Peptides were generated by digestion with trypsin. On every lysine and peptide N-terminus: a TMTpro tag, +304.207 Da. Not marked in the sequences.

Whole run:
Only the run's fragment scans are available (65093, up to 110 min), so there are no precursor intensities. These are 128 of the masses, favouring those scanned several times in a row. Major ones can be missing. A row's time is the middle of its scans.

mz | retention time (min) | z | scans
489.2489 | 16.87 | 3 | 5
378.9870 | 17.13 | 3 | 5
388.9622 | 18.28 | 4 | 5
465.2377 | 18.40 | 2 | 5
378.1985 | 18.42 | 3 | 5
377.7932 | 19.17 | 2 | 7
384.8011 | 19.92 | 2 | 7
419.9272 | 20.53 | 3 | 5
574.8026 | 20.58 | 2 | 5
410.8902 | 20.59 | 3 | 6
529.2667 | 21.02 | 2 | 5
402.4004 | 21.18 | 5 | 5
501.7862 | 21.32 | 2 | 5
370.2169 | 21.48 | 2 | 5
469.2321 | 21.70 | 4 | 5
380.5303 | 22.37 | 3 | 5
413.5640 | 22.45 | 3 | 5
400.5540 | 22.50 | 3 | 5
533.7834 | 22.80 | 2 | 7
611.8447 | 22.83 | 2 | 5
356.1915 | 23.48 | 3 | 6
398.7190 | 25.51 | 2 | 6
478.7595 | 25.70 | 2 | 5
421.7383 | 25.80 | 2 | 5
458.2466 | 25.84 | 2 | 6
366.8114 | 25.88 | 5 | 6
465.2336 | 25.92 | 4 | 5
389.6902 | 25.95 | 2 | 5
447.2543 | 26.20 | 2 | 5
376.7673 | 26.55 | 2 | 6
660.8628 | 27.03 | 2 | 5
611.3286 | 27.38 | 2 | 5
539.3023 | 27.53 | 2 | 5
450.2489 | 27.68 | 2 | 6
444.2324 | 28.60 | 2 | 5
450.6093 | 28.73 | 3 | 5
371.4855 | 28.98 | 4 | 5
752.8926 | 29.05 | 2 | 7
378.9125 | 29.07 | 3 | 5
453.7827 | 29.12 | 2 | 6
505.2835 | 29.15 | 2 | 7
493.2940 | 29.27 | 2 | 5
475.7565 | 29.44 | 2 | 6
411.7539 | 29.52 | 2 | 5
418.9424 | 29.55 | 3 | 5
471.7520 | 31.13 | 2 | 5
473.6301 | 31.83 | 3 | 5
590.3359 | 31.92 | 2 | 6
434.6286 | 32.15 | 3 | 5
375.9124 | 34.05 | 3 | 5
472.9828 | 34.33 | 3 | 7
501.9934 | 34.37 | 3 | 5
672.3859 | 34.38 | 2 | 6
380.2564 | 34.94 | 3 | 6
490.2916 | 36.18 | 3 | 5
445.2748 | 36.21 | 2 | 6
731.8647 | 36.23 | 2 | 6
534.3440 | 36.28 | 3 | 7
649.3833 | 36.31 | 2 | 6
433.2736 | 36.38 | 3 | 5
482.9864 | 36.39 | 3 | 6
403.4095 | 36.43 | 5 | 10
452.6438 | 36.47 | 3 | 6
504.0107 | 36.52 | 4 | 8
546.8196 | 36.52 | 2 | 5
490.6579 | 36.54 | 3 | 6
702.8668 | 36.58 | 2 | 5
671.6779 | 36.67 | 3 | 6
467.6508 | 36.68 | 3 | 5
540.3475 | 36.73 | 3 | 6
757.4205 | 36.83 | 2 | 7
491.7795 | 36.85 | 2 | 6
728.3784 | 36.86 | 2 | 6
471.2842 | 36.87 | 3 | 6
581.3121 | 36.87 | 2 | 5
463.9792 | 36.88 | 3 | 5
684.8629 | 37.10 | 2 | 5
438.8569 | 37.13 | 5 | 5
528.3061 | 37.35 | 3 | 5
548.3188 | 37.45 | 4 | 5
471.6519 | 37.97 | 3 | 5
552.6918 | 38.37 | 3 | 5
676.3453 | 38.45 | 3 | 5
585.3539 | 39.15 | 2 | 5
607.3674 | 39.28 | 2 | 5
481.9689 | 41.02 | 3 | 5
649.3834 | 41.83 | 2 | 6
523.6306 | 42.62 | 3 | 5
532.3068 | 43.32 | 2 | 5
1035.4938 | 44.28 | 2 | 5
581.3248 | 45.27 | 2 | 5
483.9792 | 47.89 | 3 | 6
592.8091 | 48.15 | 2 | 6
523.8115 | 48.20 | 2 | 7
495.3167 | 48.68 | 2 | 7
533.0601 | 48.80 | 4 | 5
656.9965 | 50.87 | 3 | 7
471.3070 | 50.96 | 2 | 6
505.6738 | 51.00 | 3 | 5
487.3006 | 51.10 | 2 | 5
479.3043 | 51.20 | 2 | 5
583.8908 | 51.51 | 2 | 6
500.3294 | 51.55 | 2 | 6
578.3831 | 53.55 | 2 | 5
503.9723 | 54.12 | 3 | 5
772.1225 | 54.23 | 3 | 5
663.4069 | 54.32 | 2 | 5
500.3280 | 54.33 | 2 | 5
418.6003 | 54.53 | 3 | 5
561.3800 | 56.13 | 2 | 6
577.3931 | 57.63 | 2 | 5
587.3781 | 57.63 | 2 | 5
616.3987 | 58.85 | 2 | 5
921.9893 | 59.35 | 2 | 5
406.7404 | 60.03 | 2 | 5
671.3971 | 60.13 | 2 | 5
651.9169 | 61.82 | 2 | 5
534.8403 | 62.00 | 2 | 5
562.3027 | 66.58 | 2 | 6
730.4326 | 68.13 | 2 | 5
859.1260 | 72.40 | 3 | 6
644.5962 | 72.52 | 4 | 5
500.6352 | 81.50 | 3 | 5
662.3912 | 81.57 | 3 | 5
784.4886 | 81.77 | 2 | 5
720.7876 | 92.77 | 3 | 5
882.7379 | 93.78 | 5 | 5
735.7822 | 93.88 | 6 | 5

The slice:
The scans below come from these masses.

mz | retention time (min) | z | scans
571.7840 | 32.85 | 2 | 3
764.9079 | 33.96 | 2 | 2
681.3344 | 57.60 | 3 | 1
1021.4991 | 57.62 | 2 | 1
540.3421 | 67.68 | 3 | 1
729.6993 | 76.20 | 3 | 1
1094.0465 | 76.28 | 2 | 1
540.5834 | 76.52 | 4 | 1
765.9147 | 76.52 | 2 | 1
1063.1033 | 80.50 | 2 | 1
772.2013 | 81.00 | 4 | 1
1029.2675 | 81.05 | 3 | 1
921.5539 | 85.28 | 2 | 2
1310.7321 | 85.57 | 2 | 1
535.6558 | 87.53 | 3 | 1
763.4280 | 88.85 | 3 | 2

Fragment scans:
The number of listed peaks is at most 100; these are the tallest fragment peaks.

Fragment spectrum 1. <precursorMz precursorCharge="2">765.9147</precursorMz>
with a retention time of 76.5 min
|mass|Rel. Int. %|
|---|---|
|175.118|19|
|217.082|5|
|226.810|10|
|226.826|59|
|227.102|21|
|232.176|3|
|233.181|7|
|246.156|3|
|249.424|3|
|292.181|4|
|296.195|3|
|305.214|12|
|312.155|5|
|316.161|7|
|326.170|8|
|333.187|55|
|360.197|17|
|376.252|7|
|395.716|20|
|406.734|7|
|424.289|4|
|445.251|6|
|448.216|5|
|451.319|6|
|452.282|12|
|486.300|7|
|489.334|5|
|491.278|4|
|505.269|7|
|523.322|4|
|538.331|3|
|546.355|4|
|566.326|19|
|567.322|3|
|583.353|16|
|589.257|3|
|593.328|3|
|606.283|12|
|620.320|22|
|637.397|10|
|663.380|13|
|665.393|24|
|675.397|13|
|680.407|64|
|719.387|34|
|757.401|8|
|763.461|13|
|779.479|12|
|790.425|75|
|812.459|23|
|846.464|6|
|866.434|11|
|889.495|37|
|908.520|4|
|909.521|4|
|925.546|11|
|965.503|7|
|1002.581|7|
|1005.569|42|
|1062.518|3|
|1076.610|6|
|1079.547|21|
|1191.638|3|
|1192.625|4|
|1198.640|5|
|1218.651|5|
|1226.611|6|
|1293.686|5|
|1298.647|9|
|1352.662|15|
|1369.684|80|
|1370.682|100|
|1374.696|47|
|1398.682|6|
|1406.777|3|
Fragment ions: {"y(1)": 175.118, "y(2)": 246.156, "whole tag": 305.214, "y(3)-NH3": 316.161, "y(3)": 333.187, "a(1)": 424.289, "y(4)": 448.216, "b(1)": 452.282, "a(2)": 538.331, "b(2)": 566.326, "y(6)-NH3": 589.257, "y(6)": 606.283, "a(3)": 637.397, "b(3)": 665.393, "parent-NH3 2+": 757.401, "b(4)": 812.459, "y(8)": 866.434, "b(5)-NH3": 908.520, "b(5)-NH3 iso1": 909.521, "b(5)": 925.546, "y(9)": 965.503, "y(10)-NH3": 1062.518, "y(10)": 1079.547, "b(8)": 1198.640}
Proposed peptide: FNVFIGTDSAR
How sure: 0.99
Competing matches: none
Apparently also in the isolation window: GEEVAVLTDAPEVPPPITR (3+, m/z 765.42): y(4) 486.300, b(2) 491.278, y(5) 583.353, b(3) 620.320, y(6) 680.407, b(4) 719.387, y(7) 779.479, b(5) 790.425, b(6) 889.495, b(7) 1002.581, y(9) 1005.569, y(10) 1076.610, y(11) 1191.638, b(9) 1218.651

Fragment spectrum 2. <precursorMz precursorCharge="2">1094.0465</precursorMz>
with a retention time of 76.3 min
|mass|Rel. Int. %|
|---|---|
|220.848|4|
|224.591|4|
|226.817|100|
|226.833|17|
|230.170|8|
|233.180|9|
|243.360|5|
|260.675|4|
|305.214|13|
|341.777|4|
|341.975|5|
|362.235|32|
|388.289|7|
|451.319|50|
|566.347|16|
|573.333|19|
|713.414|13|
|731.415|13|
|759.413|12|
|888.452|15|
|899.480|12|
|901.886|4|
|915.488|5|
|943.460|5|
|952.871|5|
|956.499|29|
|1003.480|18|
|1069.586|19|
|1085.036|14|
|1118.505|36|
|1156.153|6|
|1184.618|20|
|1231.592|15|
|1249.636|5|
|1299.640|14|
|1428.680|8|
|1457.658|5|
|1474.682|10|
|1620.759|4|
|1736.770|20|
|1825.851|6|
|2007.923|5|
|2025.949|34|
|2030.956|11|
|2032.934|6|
Fragment ions: {"whole tag": 305.214, "b(1)": 362.235, "y(1)": 451.319, "y(2)": 566.347, "b(3)": 573.333, "y(3)": 713.414, "a(4)": 731.415, "b(4)": 759.413, "b(5)": 888.452, "y(5)": 899.480, "y(6)": 956.499, "b(6)": 1003.480, "y(7)": 1069.586, "parent-H2O 2+": 1085.036, "b(7)": 1118.505, "y(8)": 1184.618, "b(8)": 1231.592, "y(9)": 1299.640, "y(10)": 1428.680, "b(11)-NH3": 1457.658, "b(11)": 1474.682, "b(13)": 1736.770, "y(13)": 1825.851}
Proposed peptide: GPNWEDDLGGEFDK
How sure: 0.99
Competing matches: none

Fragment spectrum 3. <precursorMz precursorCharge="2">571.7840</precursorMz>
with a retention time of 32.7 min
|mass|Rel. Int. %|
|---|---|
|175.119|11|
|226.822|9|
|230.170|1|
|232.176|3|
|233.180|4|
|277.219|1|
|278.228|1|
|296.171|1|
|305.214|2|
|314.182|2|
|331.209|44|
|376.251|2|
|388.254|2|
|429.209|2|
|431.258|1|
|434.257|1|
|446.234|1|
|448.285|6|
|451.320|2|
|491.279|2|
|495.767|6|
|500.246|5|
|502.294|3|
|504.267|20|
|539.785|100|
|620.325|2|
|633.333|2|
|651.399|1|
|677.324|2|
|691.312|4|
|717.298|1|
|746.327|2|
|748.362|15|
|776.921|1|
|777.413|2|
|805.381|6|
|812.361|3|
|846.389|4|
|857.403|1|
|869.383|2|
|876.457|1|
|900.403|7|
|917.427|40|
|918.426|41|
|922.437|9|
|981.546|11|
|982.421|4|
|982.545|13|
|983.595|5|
Fragment ions: {"y(1)": 175.119, "whole tag": 305.214, "y(3)-NH3": 314.182, "y(3)": 331.209, "y(4)-NH3": 429.209, "y(4)": 446.234, "b(2)-CH4SO": 502.294, "parent-CH4SO 2+": 539.785, "b(3)-CH4SO": 633.333, "y(6)": 691.312, "b(4)-CH4SO": 748.362, "b(5)-CH4SO": 805.381, "b(4)": 812.361, "b(5)": 869.383}
Proposed peptide: M[Oxidation]NMDGVR
How sure: 0.95
Competing matches: none

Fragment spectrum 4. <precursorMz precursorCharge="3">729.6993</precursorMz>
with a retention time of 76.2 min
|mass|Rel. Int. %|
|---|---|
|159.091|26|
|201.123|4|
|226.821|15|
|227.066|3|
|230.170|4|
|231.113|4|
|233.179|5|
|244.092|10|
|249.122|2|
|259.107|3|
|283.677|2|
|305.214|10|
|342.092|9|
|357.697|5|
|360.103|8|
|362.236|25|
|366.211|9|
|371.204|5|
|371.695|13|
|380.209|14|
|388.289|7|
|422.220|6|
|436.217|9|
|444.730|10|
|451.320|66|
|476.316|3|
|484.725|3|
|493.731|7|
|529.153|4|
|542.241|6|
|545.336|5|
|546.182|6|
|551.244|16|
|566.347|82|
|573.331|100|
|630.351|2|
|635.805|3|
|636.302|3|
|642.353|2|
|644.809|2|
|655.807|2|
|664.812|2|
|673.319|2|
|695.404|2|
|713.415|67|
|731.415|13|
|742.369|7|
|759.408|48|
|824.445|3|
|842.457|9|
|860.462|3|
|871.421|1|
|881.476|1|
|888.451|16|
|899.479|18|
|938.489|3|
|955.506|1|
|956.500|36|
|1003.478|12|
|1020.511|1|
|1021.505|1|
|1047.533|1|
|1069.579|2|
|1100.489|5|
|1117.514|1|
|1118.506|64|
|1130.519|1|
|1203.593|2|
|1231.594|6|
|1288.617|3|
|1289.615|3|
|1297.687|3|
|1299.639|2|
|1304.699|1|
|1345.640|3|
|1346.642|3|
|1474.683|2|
Same neutral mass as scan 2, at another charge and at about the same time. Shared peaks include that scan's b(11), y(1), y(2), y(3), y(5), y(6), y(7) and y(9).
Fragment ions: {"immonium W": 159.091, "int. GGE": 244.092, "y(2) 2+": 283.677, "whole tag": 305.214, "int. EDD-H2O": 342.092, "int. EDD": 360.103, "b(1)": 362.236, "y(1)": 451.320, "a(3)": 545.336, "int. WEDD": 546.182, "y(2)": 566.347, "b(3)": 573.331, "y(3)-H2O": 695.404, "y(3)": 713.415, "a(4)": 731.415, "b(4)": 759.408, "y(4)-H2O": 824.445, "y(4)": 842.457, "a(5)": 860.462, "b(5)-NH3": 871.421, "y(5)-H2O": 881.476, "b(5)": 888.451, "y(5)": 899.479, "y(6)-H2O": 938.489, "y(6)": 956.500, "b(6)": 1003.478, "y(7)": 1069.579, "b(7)-H2O": 1100.489, "b(7)": 1118.506, "a(8)": 1203.593, "b(8)": 1231.594, "b(9)": 1288.617, "b(9) iso1": 1289.615, "y(9)": 1299.639, "b(10)": 1345.640, "b(10) iso1": 1346.642, "b(11)": 1474.683}
Proposed peptide: GPNWEDDLGGEFDK
How sure: 0.99
Competing matches: none

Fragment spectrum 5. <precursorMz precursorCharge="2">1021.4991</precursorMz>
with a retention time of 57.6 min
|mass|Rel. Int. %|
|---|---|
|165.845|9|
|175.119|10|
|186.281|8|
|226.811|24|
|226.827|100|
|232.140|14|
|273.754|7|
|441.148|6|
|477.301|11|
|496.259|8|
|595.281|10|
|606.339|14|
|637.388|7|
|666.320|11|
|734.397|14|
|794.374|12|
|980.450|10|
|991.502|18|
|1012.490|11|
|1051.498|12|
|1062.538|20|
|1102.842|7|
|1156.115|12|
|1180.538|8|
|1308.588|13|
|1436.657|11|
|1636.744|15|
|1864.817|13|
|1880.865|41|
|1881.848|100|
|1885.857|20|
Fragment ions: {"y(1)": 175.119, "y(2)": 232.140, "b(2)": 477.301, "y(5)": 595.281, "b(3)": 606.339, "y(6)": 666.320, "b(4)": 734.397, "y(7)": 794.374, "y(8)": 980.450, "b(6)": 991.502, "parent-H2O 2+": 1012.490, "y(9)": 1051.498, "b(7)": 1062.538, "y(10)": 1180.538, "y(11)": 1308.588, "y(12)": 1436.657, "y(14)": 1636.744}
Proposed peptide: TAEQQEAWQAYAEGR
How sure: 0.99
Competing matches: none

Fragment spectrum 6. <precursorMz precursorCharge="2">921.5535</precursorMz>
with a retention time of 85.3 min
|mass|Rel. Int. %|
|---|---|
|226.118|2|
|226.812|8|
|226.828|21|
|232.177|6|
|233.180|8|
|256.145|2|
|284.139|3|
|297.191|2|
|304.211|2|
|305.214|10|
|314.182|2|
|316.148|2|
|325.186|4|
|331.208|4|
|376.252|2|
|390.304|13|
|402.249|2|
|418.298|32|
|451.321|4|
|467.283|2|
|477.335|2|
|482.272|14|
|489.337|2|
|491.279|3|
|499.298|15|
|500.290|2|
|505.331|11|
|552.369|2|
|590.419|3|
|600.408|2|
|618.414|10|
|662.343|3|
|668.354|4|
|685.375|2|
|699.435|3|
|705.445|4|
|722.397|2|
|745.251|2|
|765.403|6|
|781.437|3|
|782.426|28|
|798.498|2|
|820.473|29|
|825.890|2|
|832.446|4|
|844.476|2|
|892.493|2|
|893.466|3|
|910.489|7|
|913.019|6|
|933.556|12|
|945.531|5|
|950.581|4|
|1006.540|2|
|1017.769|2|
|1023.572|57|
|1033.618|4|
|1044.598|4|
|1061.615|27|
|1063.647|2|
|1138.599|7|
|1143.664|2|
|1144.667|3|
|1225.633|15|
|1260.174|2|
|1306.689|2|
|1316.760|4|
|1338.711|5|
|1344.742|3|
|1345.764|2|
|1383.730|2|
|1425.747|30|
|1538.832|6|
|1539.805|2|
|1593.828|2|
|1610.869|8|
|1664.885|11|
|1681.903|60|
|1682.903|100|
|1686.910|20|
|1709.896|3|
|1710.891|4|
Fragment ions: {"whole tag": 305.214, "b(1)": 376.252, "y(1)": 451.321, "b(2)": 491.279, "y(2)": 552.369, "b(4)": 662.343, "y(3)": 699.435, "y(4)": 798.498, "b(6)": 832.446, "b(7)": 945.531, "b(8)": 1044.598, "b(9)": 1143.664}
Proposed peptide: ADGNGLLVVFTK
How sure: 0.90
Competing matches: none
Apparently also in the isolation window: LSLSDLQPWPAGVR (2+, m/z 922.03): y(3) 331.208, y(4) 402.249, y(5) 499.298, b(2) 505.331, b(3) 618.414, y(6) 685.375, b(4) 705.445, y(7) 782.426, b(5) 820.473, y(8) 910.489, b(6) 933.556, y(9) 1023.572, b(7) 1061.615, y(10) 1138.599, y(11) 1225.633, y(12) 1338.711, b(9) 1344.742, y(13) 1425.747

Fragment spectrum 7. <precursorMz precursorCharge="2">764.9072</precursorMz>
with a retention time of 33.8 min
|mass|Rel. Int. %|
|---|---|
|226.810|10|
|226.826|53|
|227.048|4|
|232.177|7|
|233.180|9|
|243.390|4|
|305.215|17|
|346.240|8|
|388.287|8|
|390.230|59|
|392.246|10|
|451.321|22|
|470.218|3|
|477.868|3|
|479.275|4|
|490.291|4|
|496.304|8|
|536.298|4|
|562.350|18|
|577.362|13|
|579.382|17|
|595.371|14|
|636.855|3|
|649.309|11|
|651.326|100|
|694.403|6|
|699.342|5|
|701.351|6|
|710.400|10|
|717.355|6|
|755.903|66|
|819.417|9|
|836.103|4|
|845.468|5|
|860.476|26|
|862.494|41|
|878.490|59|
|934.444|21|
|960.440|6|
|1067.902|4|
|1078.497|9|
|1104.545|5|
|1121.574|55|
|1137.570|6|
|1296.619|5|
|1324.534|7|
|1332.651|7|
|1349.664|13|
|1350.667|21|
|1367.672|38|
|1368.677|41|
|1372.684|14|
Fragment ions: no ion series assigned
Proposed peptide: no confident match

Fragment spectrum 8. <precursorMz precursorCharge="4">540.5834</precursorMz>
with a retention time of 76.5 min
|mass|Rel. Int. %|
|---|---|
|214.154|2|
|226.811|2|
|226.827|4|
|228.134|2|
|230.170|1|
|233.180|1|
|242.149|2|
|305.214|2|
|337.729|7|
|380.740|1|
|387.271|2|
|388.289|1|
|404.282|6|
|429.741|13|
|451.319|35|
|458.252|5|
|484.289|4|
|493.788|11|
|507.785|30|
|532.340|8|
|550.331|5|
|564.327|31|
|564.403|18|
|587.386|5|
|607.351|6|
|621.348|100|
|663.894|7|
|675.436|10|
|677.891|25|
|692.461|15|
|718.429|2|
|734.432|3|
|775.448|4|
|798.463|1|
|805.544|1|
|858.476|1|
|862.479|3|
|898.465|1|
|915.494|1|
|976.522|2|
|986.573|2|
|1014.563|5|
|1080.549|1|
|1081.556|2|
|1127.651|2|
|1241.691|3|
Fragment ions: {"int. IQ-CO": 214.154, "int. IN": 228.134, "int. IQ": 242.149, "whole tag": 305.214, "b(5) 2+": 429.741, "y(1)": 451.319, "b(6) 2+": 458.252, "b(7) 2+": 507.785, "b(8) 2+": 564.327, "y(2)": 564.403, "b(9) 2+": 621.348, "y(3)-NH3": 675.436, "b(10) 2+": 677.891, "y(3)": 692.461, "b(11) 2+": 734.432, "b(12) 2+": 798.463, "y(4)": 805.544, "b(5)": 858.476, "b(6)-NH3": 898.465, "b(6)": 915.494, "a(7)": 986.573, "b(7)": 1014.563, "b(8)": 1127.651, "b(9)": 1241.691}
Proposed peptide: RPANDGVINLIQIK
How sure: 0.99
Competing matches: none
Apparently also in the isolation window: VQLNSGMSLIVR (3+, m/z 540.99): y(3) 387.271, b(2) 532.340, y(5) 587.386, y(6) 718.429, y(7) 775.448, y(8) 862.479, y(9) 976.522

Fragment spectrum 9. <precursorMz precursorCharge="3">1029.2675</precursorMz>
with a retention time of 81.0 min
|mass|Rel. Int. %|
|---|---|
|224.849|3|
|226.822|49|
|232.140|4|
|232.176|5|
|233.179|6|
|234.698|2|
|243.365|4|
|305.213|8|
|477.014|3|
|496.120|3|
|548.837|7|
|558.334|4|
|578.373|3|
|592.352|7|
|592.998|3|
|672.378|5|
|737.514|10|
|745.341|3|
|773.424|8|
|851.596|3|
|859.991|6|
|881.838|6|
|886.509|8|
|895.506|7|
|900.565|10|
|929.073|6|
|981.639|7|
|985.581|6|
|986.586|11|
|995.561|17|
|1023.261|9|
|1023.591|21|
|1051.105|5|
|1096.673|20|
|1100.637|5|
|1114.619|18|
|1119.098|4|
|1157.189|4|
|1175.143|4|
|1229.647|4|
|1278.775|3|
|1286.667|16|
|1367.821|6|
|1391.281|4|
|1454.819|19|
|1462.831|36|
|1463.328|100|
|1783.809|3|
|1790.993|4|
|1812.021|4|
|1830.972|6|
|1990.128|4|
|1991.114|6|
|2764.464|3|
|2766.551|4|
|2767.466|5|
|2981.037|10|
Fragment ions: {"y(2)": 232.140, "whole tag": 305.213, "b(4) 2+": 548.837, "y(6)": 558.334, "b(5) 2+": 592.352, "y(7)": 672.378, "b(1)": 737.514, "y(8)": 773.424, "y(14) 2+": 859.991, "y(9)": 886.509, "y(15) 2+": 895.506, "b(8) 2+": 900.565, "b(9) 2+": 929.073, "b(3)": 981.639, "y(10)": 985.581, "b(10) 2+": 986.586, "y(17) 2+": 995.561, "parent-H2O 3+": 1023.261, "parent-NH3 3+": 1023.591, "b(11) 2+": 1051.105, "b(4)": 1096.673, "b(12) 2+": 1100.637, "y(11)": 1114.619, "b(13) 2+": 1157.189, "y(20) 2+": 1175.143, "y(12)": 1229.647, "b(6)-H2O": 1278.775, "y(13)": 1286.667, "b(7)": 1367.821, "y(17)": 1990.128}
Proposed peptide: KLMDSIAKGDEVLTNGGLVGR
How sure: 0.99
Competing matches: none

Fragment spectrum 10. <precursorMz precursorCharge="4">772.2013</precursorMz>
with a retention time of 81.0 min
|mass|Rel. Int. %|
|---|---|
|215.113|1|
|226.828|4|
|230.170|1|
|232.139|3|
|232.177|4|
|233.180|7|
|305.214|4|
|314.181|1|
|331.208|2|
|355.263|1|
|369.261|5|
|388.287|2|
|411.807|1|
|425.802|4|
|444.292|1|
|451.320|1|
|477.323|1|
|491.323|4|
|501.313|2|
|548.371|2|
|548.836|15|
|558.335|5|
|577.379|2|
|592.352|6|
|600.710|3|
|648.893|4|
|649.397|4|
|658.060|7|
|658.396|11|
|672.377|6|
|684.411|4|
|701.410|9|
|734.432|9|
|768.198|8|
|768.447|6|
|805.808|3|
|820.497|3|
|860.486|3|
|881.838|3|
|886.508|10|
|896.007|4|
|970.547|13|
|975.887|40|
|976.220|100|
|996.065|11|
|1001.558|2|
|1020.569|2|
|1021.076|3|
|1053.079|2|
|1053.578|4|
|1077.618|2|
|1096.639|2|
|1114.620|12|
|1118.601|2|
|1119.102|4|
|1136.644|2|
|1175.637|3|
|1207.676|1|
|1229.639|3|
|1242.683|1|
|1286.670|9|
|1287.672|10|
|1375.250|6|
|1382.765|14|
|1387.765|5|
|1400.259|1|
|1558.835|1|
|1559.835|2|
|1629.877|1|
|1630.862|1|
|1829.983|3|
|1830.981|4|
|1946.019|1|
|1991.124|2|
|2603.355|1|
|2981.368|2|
Same neutral mass as scan 9, in a different charge state and at about the same time. The peaks in common include that scan's b(5) 2+, y(2), y(6), y(7), y(9), y(11), y(12) and y(13).
Fragment ions: {"y(2)-NH3": 215.113, "y(2)": 232.139, "whole tag": 305.214, "y(3)-NH3": 314.181, "y(3)": 331.208, "b(1) 2+": 369.261, "b(2) 2+": 425.802, "y(4)": 444.292, "b(3) 2+": 491.323, "y(5)": 501.313, "b(4) 2+": 548.836, "y(6)": 558.335, "b(5) 2+": 592.352, "b(8) 3+": 600.710, "b(6) 2+": 648.893, "b(6) 2+ iso1": 649.397, "b(10) 3+": 658.060, "b(10) 3+ iso1": 658.396, "y(7)": 672.377, "b(7) 2+": 684.411, "y(9)": 886.508, "y(18) 2+": 1053.079, "y(18) 2+ iso1": 1053.578, "y(11)": 1114.620, "y(19) 2+": 1118.601, "y(19) 2+ iso1": 1119.102, "y(12)": 1229.639, "y(13)": 1286.670, "y(13) iso1": 1287.672}
Proposed peptide: KLMDSIAKGDEVLTNGGLVGR
How sure: 0.99
Competing matches: none

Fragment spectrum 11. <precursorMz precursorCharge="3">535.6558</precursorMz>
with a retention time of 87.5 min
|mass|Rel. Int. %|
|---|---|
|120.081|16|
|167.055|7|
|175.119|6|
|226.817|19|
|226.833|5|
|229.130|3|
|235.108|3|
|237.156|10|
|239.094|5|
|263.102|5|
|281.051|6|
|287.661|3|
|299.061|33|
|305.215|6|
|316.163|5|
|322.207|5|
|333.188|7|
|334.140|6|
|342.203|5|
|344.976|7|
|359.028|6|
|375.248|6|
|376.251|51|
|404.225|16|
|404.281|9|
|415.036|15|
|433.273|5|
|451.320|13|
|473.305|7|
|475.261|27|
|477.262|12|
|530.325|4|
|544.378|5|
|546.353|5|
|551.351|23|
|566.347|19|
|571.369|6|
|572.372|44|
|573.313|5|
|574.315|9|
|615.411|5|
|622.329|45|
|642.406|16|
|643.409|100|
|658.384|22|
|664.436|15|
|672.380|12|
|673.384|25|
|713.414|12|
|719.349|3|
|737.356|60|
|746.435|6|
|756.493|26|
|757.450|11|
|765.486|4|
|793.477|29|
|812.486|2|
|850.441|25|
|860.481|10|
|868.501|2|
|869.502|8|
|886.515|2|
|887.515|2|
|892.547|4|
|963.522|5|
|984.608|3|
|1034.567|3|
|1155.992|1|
Fragment ions: {"immonium F": 120.081, "whole tag": 305.215, "b(1)": 404.281, "y(1)": 451.320, "b(2)": 551.351, "y(2)": 566.347, "b(3)": 664.436, "y(3)": 713.414, "a(4)": 765.486, "b(4)": 793.477, "y(4)": 812.486, "b(5)": 892.547}
Proposed peptide: VFIEVFDK
How sure: 0.99
Competing matches: none
Apparently also in the isolation window: APVALLDFAASAR (3+, m/z 535.98): y(1) 175.119, y(3) 333.188, y(4) 404.225, b(2) 473.305, y(5) 475.261, b(3) 572.372, y(6) 622.329, b(4) 643.409, y(7) 737.356, b(5) 756.493, y(8) 850.441, y(9) 963.522, b(7) 984.608, y(10) 1034.567

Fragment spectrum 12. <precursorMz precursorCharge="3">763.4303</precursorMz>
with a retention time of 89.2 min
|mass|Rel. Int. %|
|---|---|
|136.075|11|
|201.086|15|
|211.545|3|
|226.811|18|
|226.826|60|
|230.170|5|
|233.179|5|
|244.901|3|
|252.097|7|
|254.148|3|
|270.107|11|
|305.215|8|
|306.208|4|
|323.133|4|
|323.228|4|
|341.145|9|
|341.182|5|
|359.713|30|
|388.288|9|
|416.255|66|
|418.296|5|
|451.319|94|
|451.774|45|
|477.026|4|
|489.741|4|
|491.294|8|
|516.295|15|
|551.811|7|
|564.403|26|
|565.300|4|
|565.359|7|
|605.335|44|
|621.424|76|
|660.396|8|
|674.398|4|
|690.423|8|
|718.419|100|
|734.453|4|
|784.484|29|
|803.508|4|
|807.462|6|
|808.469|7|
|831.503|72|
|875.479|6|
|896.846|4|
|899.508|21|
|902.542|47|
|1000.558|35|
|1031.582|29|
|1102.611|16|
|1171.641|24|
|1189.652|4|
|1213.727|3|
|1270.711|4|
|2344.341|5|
Fragment ions: {"immonium Y": 136.075, "int. AE": 201.086, "whole tag": 305.215, "y(1)": 451.319, "b(1)": 491.294, "y(2)": 564.403, "b(2)": 605.335, "y(3)": 621.424, "a(3)": 690.423, "b(3)": 718.419, "y(4)": 784.484, "a(4)": 803.508, "b(4)": 831.503, "y(5)": 899.508, "b(5)": 902.542, "y(6)": 1000.558, "b(6)": 1031.582, "b(7)": 1102.611, "b(8)-H2O": 1171.641, "b(8)": 1189.652, "b(9)-H2O": 1270.711}
Proposed peptide: WNLLAEASVTDYGLK
How sure: 0.99
Competing matches: none

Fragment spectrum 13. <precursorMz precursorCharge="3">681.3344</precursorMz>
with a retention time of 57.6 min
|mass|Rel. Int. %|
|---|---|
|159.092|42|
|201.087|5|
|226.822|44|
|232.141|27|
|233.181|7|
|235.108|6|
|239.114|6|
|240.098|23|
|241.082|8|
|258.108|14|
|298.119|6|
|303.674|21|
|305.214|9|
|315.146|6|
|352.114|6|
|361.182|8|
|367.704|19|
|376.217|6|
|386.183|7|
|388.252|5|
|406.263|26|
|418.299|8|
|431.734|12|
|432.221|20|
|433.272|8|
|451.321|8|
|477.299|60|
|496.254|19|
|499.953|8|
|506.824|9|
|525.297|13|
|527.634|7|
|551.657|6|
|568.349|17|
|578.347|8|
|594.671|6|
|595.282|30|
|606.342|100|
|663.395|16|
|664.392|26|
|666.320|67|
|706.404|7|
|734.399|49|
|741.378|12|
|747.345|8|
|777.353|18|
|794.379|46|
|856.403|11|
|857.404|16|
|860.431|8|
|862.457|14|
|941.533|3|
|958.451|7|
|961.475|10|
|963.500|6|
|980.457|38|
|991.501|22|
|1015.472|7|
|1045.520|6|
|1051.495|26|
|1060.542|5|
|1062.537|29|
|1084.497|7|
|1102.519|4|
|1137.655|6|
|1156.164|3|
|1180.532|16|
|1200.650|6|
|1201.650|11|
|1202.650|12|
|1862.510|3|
Same neutral mass as scan 5, at another charge and at about the same time. Recurring here: scan 5's b(7), y(2), y(5), y(6), y(7), y(8), y(9) and y(10).
Fragment ions: {"immonium W": 159.092, "int. AE": 201.087, "y(2)": 232.141, "int. AY": 235.108, "int. EQ-H2O": 240.098, "int. EQ": 258.108, "whole tag": 305.214, "int. WQ": 315.146, "y(3)": 361.182, "int. AWQ": 386.183, "b(1)": 406.263, "y(4)": 432.221, "b(2)": 477.299, "a(3)": 578.347, "y(5)": 595.282, "b(3)": 606.342, "y(6)": 666.320, "a(4)": 706.404, "b(4)": 734.399, "y(7)-NH3": 777.353, "y(7)": 794.379, "b(5)": 862.457, "a(6)": 963.500, "y(8)": 980.457, "b(6)": 991.501, "b(7)-NH3": 1045.520, "y(9)": 1051.495, "b(7)": 1062.537, "y(10)": 1180.532}
Proposed peptide: TAEQQEAWQAYAEGR
How sure: 0.99
Competing matches: none

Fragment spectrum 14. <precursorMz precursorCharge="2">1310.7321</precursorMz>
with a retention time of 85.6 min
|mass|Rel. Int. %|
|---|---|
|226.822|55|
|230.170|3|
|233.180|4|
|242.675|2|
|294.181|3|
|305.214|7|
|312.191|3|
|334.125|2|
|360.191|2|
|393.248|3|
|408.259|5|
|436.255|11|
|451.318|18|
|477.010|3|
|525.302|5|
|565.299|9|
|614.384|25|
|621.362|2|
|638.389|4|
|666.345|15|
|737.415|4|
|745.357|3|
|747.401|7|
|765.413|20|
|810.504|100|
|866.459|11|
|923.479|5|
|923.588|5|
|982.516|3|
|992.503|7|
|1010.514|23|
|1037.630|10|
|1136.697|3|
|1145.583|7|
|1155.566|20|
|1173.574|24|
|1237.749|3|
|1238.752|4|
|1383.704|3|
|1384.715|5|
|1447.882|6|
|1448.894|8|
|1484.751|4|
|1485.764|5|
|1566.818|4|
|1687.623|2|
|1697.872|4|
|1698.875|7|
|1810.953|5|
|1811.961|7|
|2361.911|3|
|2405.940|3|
Fragment ions: {"int. PLT-H2O": 294.181, "whole tag": 305.214, "int. PLT": 312.191, "int. PVY": 360.191, "a(1)": 408.259, "b(1)": 436.255, "y(1)": 451.318, "int. PLTVN": 525.302, "b(2)": 565.299, "y(2)": 614.384, "int. PLTVNI": 638.389, "b(3)": 666.345, "a(4)": 737.415, "b(4)-H2O": 747.401, "b(4)": 765.413, "y(4)": 810.504, "b(5)": 866.459, "b(6)": 923.479, "y(5)": 923.588, "a(7)": 982.516, "b(7)-H2O": 992.503, "b(7)": 1010.514, "y(6)": 1037.630, "y(7)": 1136.697, "a(8)": 1145.583, "b(8)-H2O": 1155.566, "b(8)": 1173.574, "y(8)": 1237.749, "y(8) iso1": 1238.752, "b(10)": 1383.704, "b(10) iso1": 1384.715, "y(10)": 1447.882, "y(10) iso1": 1448.894, "b(11)": 1484.751, "b(11) iso1": 1485.764, "b(13)": 1697.872, "b(14)": 1810.953, "b(14) iso1": 1811.961}
Proposed peptide: METVTGSYPLTVNIPVYK
How sure: 0.99
Competing matches: none

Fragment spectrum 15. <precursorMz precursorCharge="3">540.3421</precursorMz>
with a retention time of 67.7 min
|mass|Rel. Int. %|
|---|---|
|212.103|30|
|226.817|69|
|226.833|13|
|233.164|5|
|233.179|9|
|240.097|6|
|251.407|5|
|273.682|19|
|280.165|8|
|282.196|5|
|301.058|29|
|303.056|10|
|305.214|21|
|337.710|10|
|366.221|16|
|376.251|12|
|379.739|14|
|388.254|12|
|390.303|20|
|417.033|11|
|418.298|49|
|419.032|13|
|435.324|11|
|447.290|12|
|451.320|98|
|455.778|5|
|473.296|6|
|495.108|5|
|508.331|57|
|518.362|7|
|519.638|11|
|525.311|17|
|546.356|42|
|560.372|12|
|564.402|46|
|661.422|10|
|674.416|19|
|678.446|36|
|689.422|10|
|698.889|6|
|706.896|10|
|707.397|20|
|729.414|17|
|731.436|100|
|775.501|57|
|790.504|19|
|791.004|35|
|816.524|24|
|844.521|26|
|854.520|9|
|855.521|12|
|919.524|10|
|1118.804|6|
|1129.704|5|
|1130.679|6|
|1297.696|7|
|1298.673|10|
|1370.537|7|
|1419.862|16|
Fragment ions: {"int. PN": 212.103, "whole tag": 305.214, "y(4)-NH3 2+": 379.739, "y(4) 2+": 388.254, "a(1)": 390.303, "b(1)": 418.298, "y(1)": 451.320, "a(2)": 518.362, "b(2)": 546.356, "y(2)": 564.402, "y(3)-NH3": 661.422, "b(3)": 674.416, "y(3)": 678.446, "b(4)": 731.436, "y(4)": 775.501, "a(5)": 816.524, "b(5)": 844.521}
Proposed peptide: LQQGLPNIK
How sure: 0.99
Competing matches: none

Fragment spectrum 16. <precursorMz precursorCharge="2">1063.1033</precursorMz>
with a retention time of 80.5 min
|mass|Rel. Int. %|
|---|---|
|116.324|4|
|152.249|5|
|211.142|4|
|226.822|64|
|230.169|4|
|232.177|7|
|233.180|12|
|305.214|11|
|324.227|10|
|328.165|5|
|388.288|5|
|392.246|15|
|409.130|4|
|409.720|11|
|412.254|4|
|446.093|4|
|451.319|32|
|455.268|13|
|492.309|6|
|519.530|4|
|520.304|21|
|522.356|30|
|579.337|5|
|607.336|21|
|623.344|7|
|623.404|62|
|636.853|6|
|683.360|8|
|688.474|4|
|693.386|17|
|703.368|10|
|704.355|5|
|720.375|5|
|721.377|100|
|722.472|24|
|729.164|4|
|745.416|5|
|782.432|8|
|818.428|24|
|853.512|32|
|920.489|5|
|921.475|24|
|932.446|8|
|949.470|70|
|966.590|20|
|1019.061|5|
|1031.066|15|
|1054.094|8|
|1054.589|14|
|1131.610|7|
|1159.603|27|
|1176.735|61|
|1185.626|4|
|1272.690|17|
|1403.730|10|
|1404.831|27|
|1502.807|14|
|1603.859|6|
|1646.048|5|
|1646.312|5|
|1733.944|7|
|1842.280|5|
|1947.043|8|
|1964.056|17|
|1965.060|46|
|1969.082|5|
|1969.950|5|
Fragment ions: {"int. PI": 211.142, "whole tag": 305.214, "int. PII": 324.227, "b(1)": 392.246, "y(1)": 451.319, "int. MPII": 455.268, "a(2)": 492.309, "b(2)": 520.304, "y(2)": 522.356, "a(3)": 579.337, "b(3)": 607.336, "y(3)": 623.404, "int. PMPIIM": 683.360, "a(4)": 693.386, "b(4)-H2O": 703.368, "b(4)-NH3": 704.355, "b(4)": 721.377, "y(4)": 722.472, "b(5)": 818.428, "y(5)": 853.512, "a(6)": 921.475, "b(6)-NH3": 932.446, "b(6)": 949.470, "y(6)": 966.590, "parent-H2O 2+": 1054.094, "parent-NH3 2+": 1054.589, "a(8)": 1131.610, "b(8)": 1159.603, "y(8)": 1176.735, "b(9)": 1272.690, "b(10)": 1403.730, "y(10)": 1404.831, "b(11)": 1502.807, "b(12)": 1603.859, "y(13)": 1733.944}
Proposed peptide: SQSNPMPIIMVTAK
How sure: 0.99
Competing matches: none

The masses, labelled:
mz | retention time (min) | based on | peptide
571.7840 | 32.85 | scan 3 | M[Oxidation]NMDGVR
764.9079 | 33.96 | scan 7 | unlabelled
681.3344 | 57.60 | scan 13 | TAEQQEAWQAYAEGR
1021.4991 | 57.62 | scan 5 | TAEQQEAWQAYAEGR
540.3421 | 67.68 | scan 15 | LQQGLPNIK
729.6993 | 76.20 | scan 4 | GPNWEDDLGGEFDK
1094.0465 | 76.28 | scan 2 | GPNWEDDLGGEFDK
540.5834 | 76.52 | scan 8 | RPANDGVINLIQIK
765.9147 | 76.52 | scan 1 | FNVFIGTDSAR
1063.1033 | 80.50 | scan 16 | SQSNPMPIIMVTAK
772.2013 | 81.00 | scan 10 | KLMDSIAKGDEVLTNGGLVGR
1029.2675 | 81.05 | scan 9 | KLMDSIAKGDEVLTNGGLVGR
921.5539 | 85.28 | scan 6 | ADGNGLLVVFTK
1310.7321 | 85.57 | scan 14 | METVTGSYPLTVNIPVYK
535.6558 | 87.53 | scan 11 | VFIEVFDK
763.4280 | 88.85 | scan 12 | WNLLAEASVTDYGLK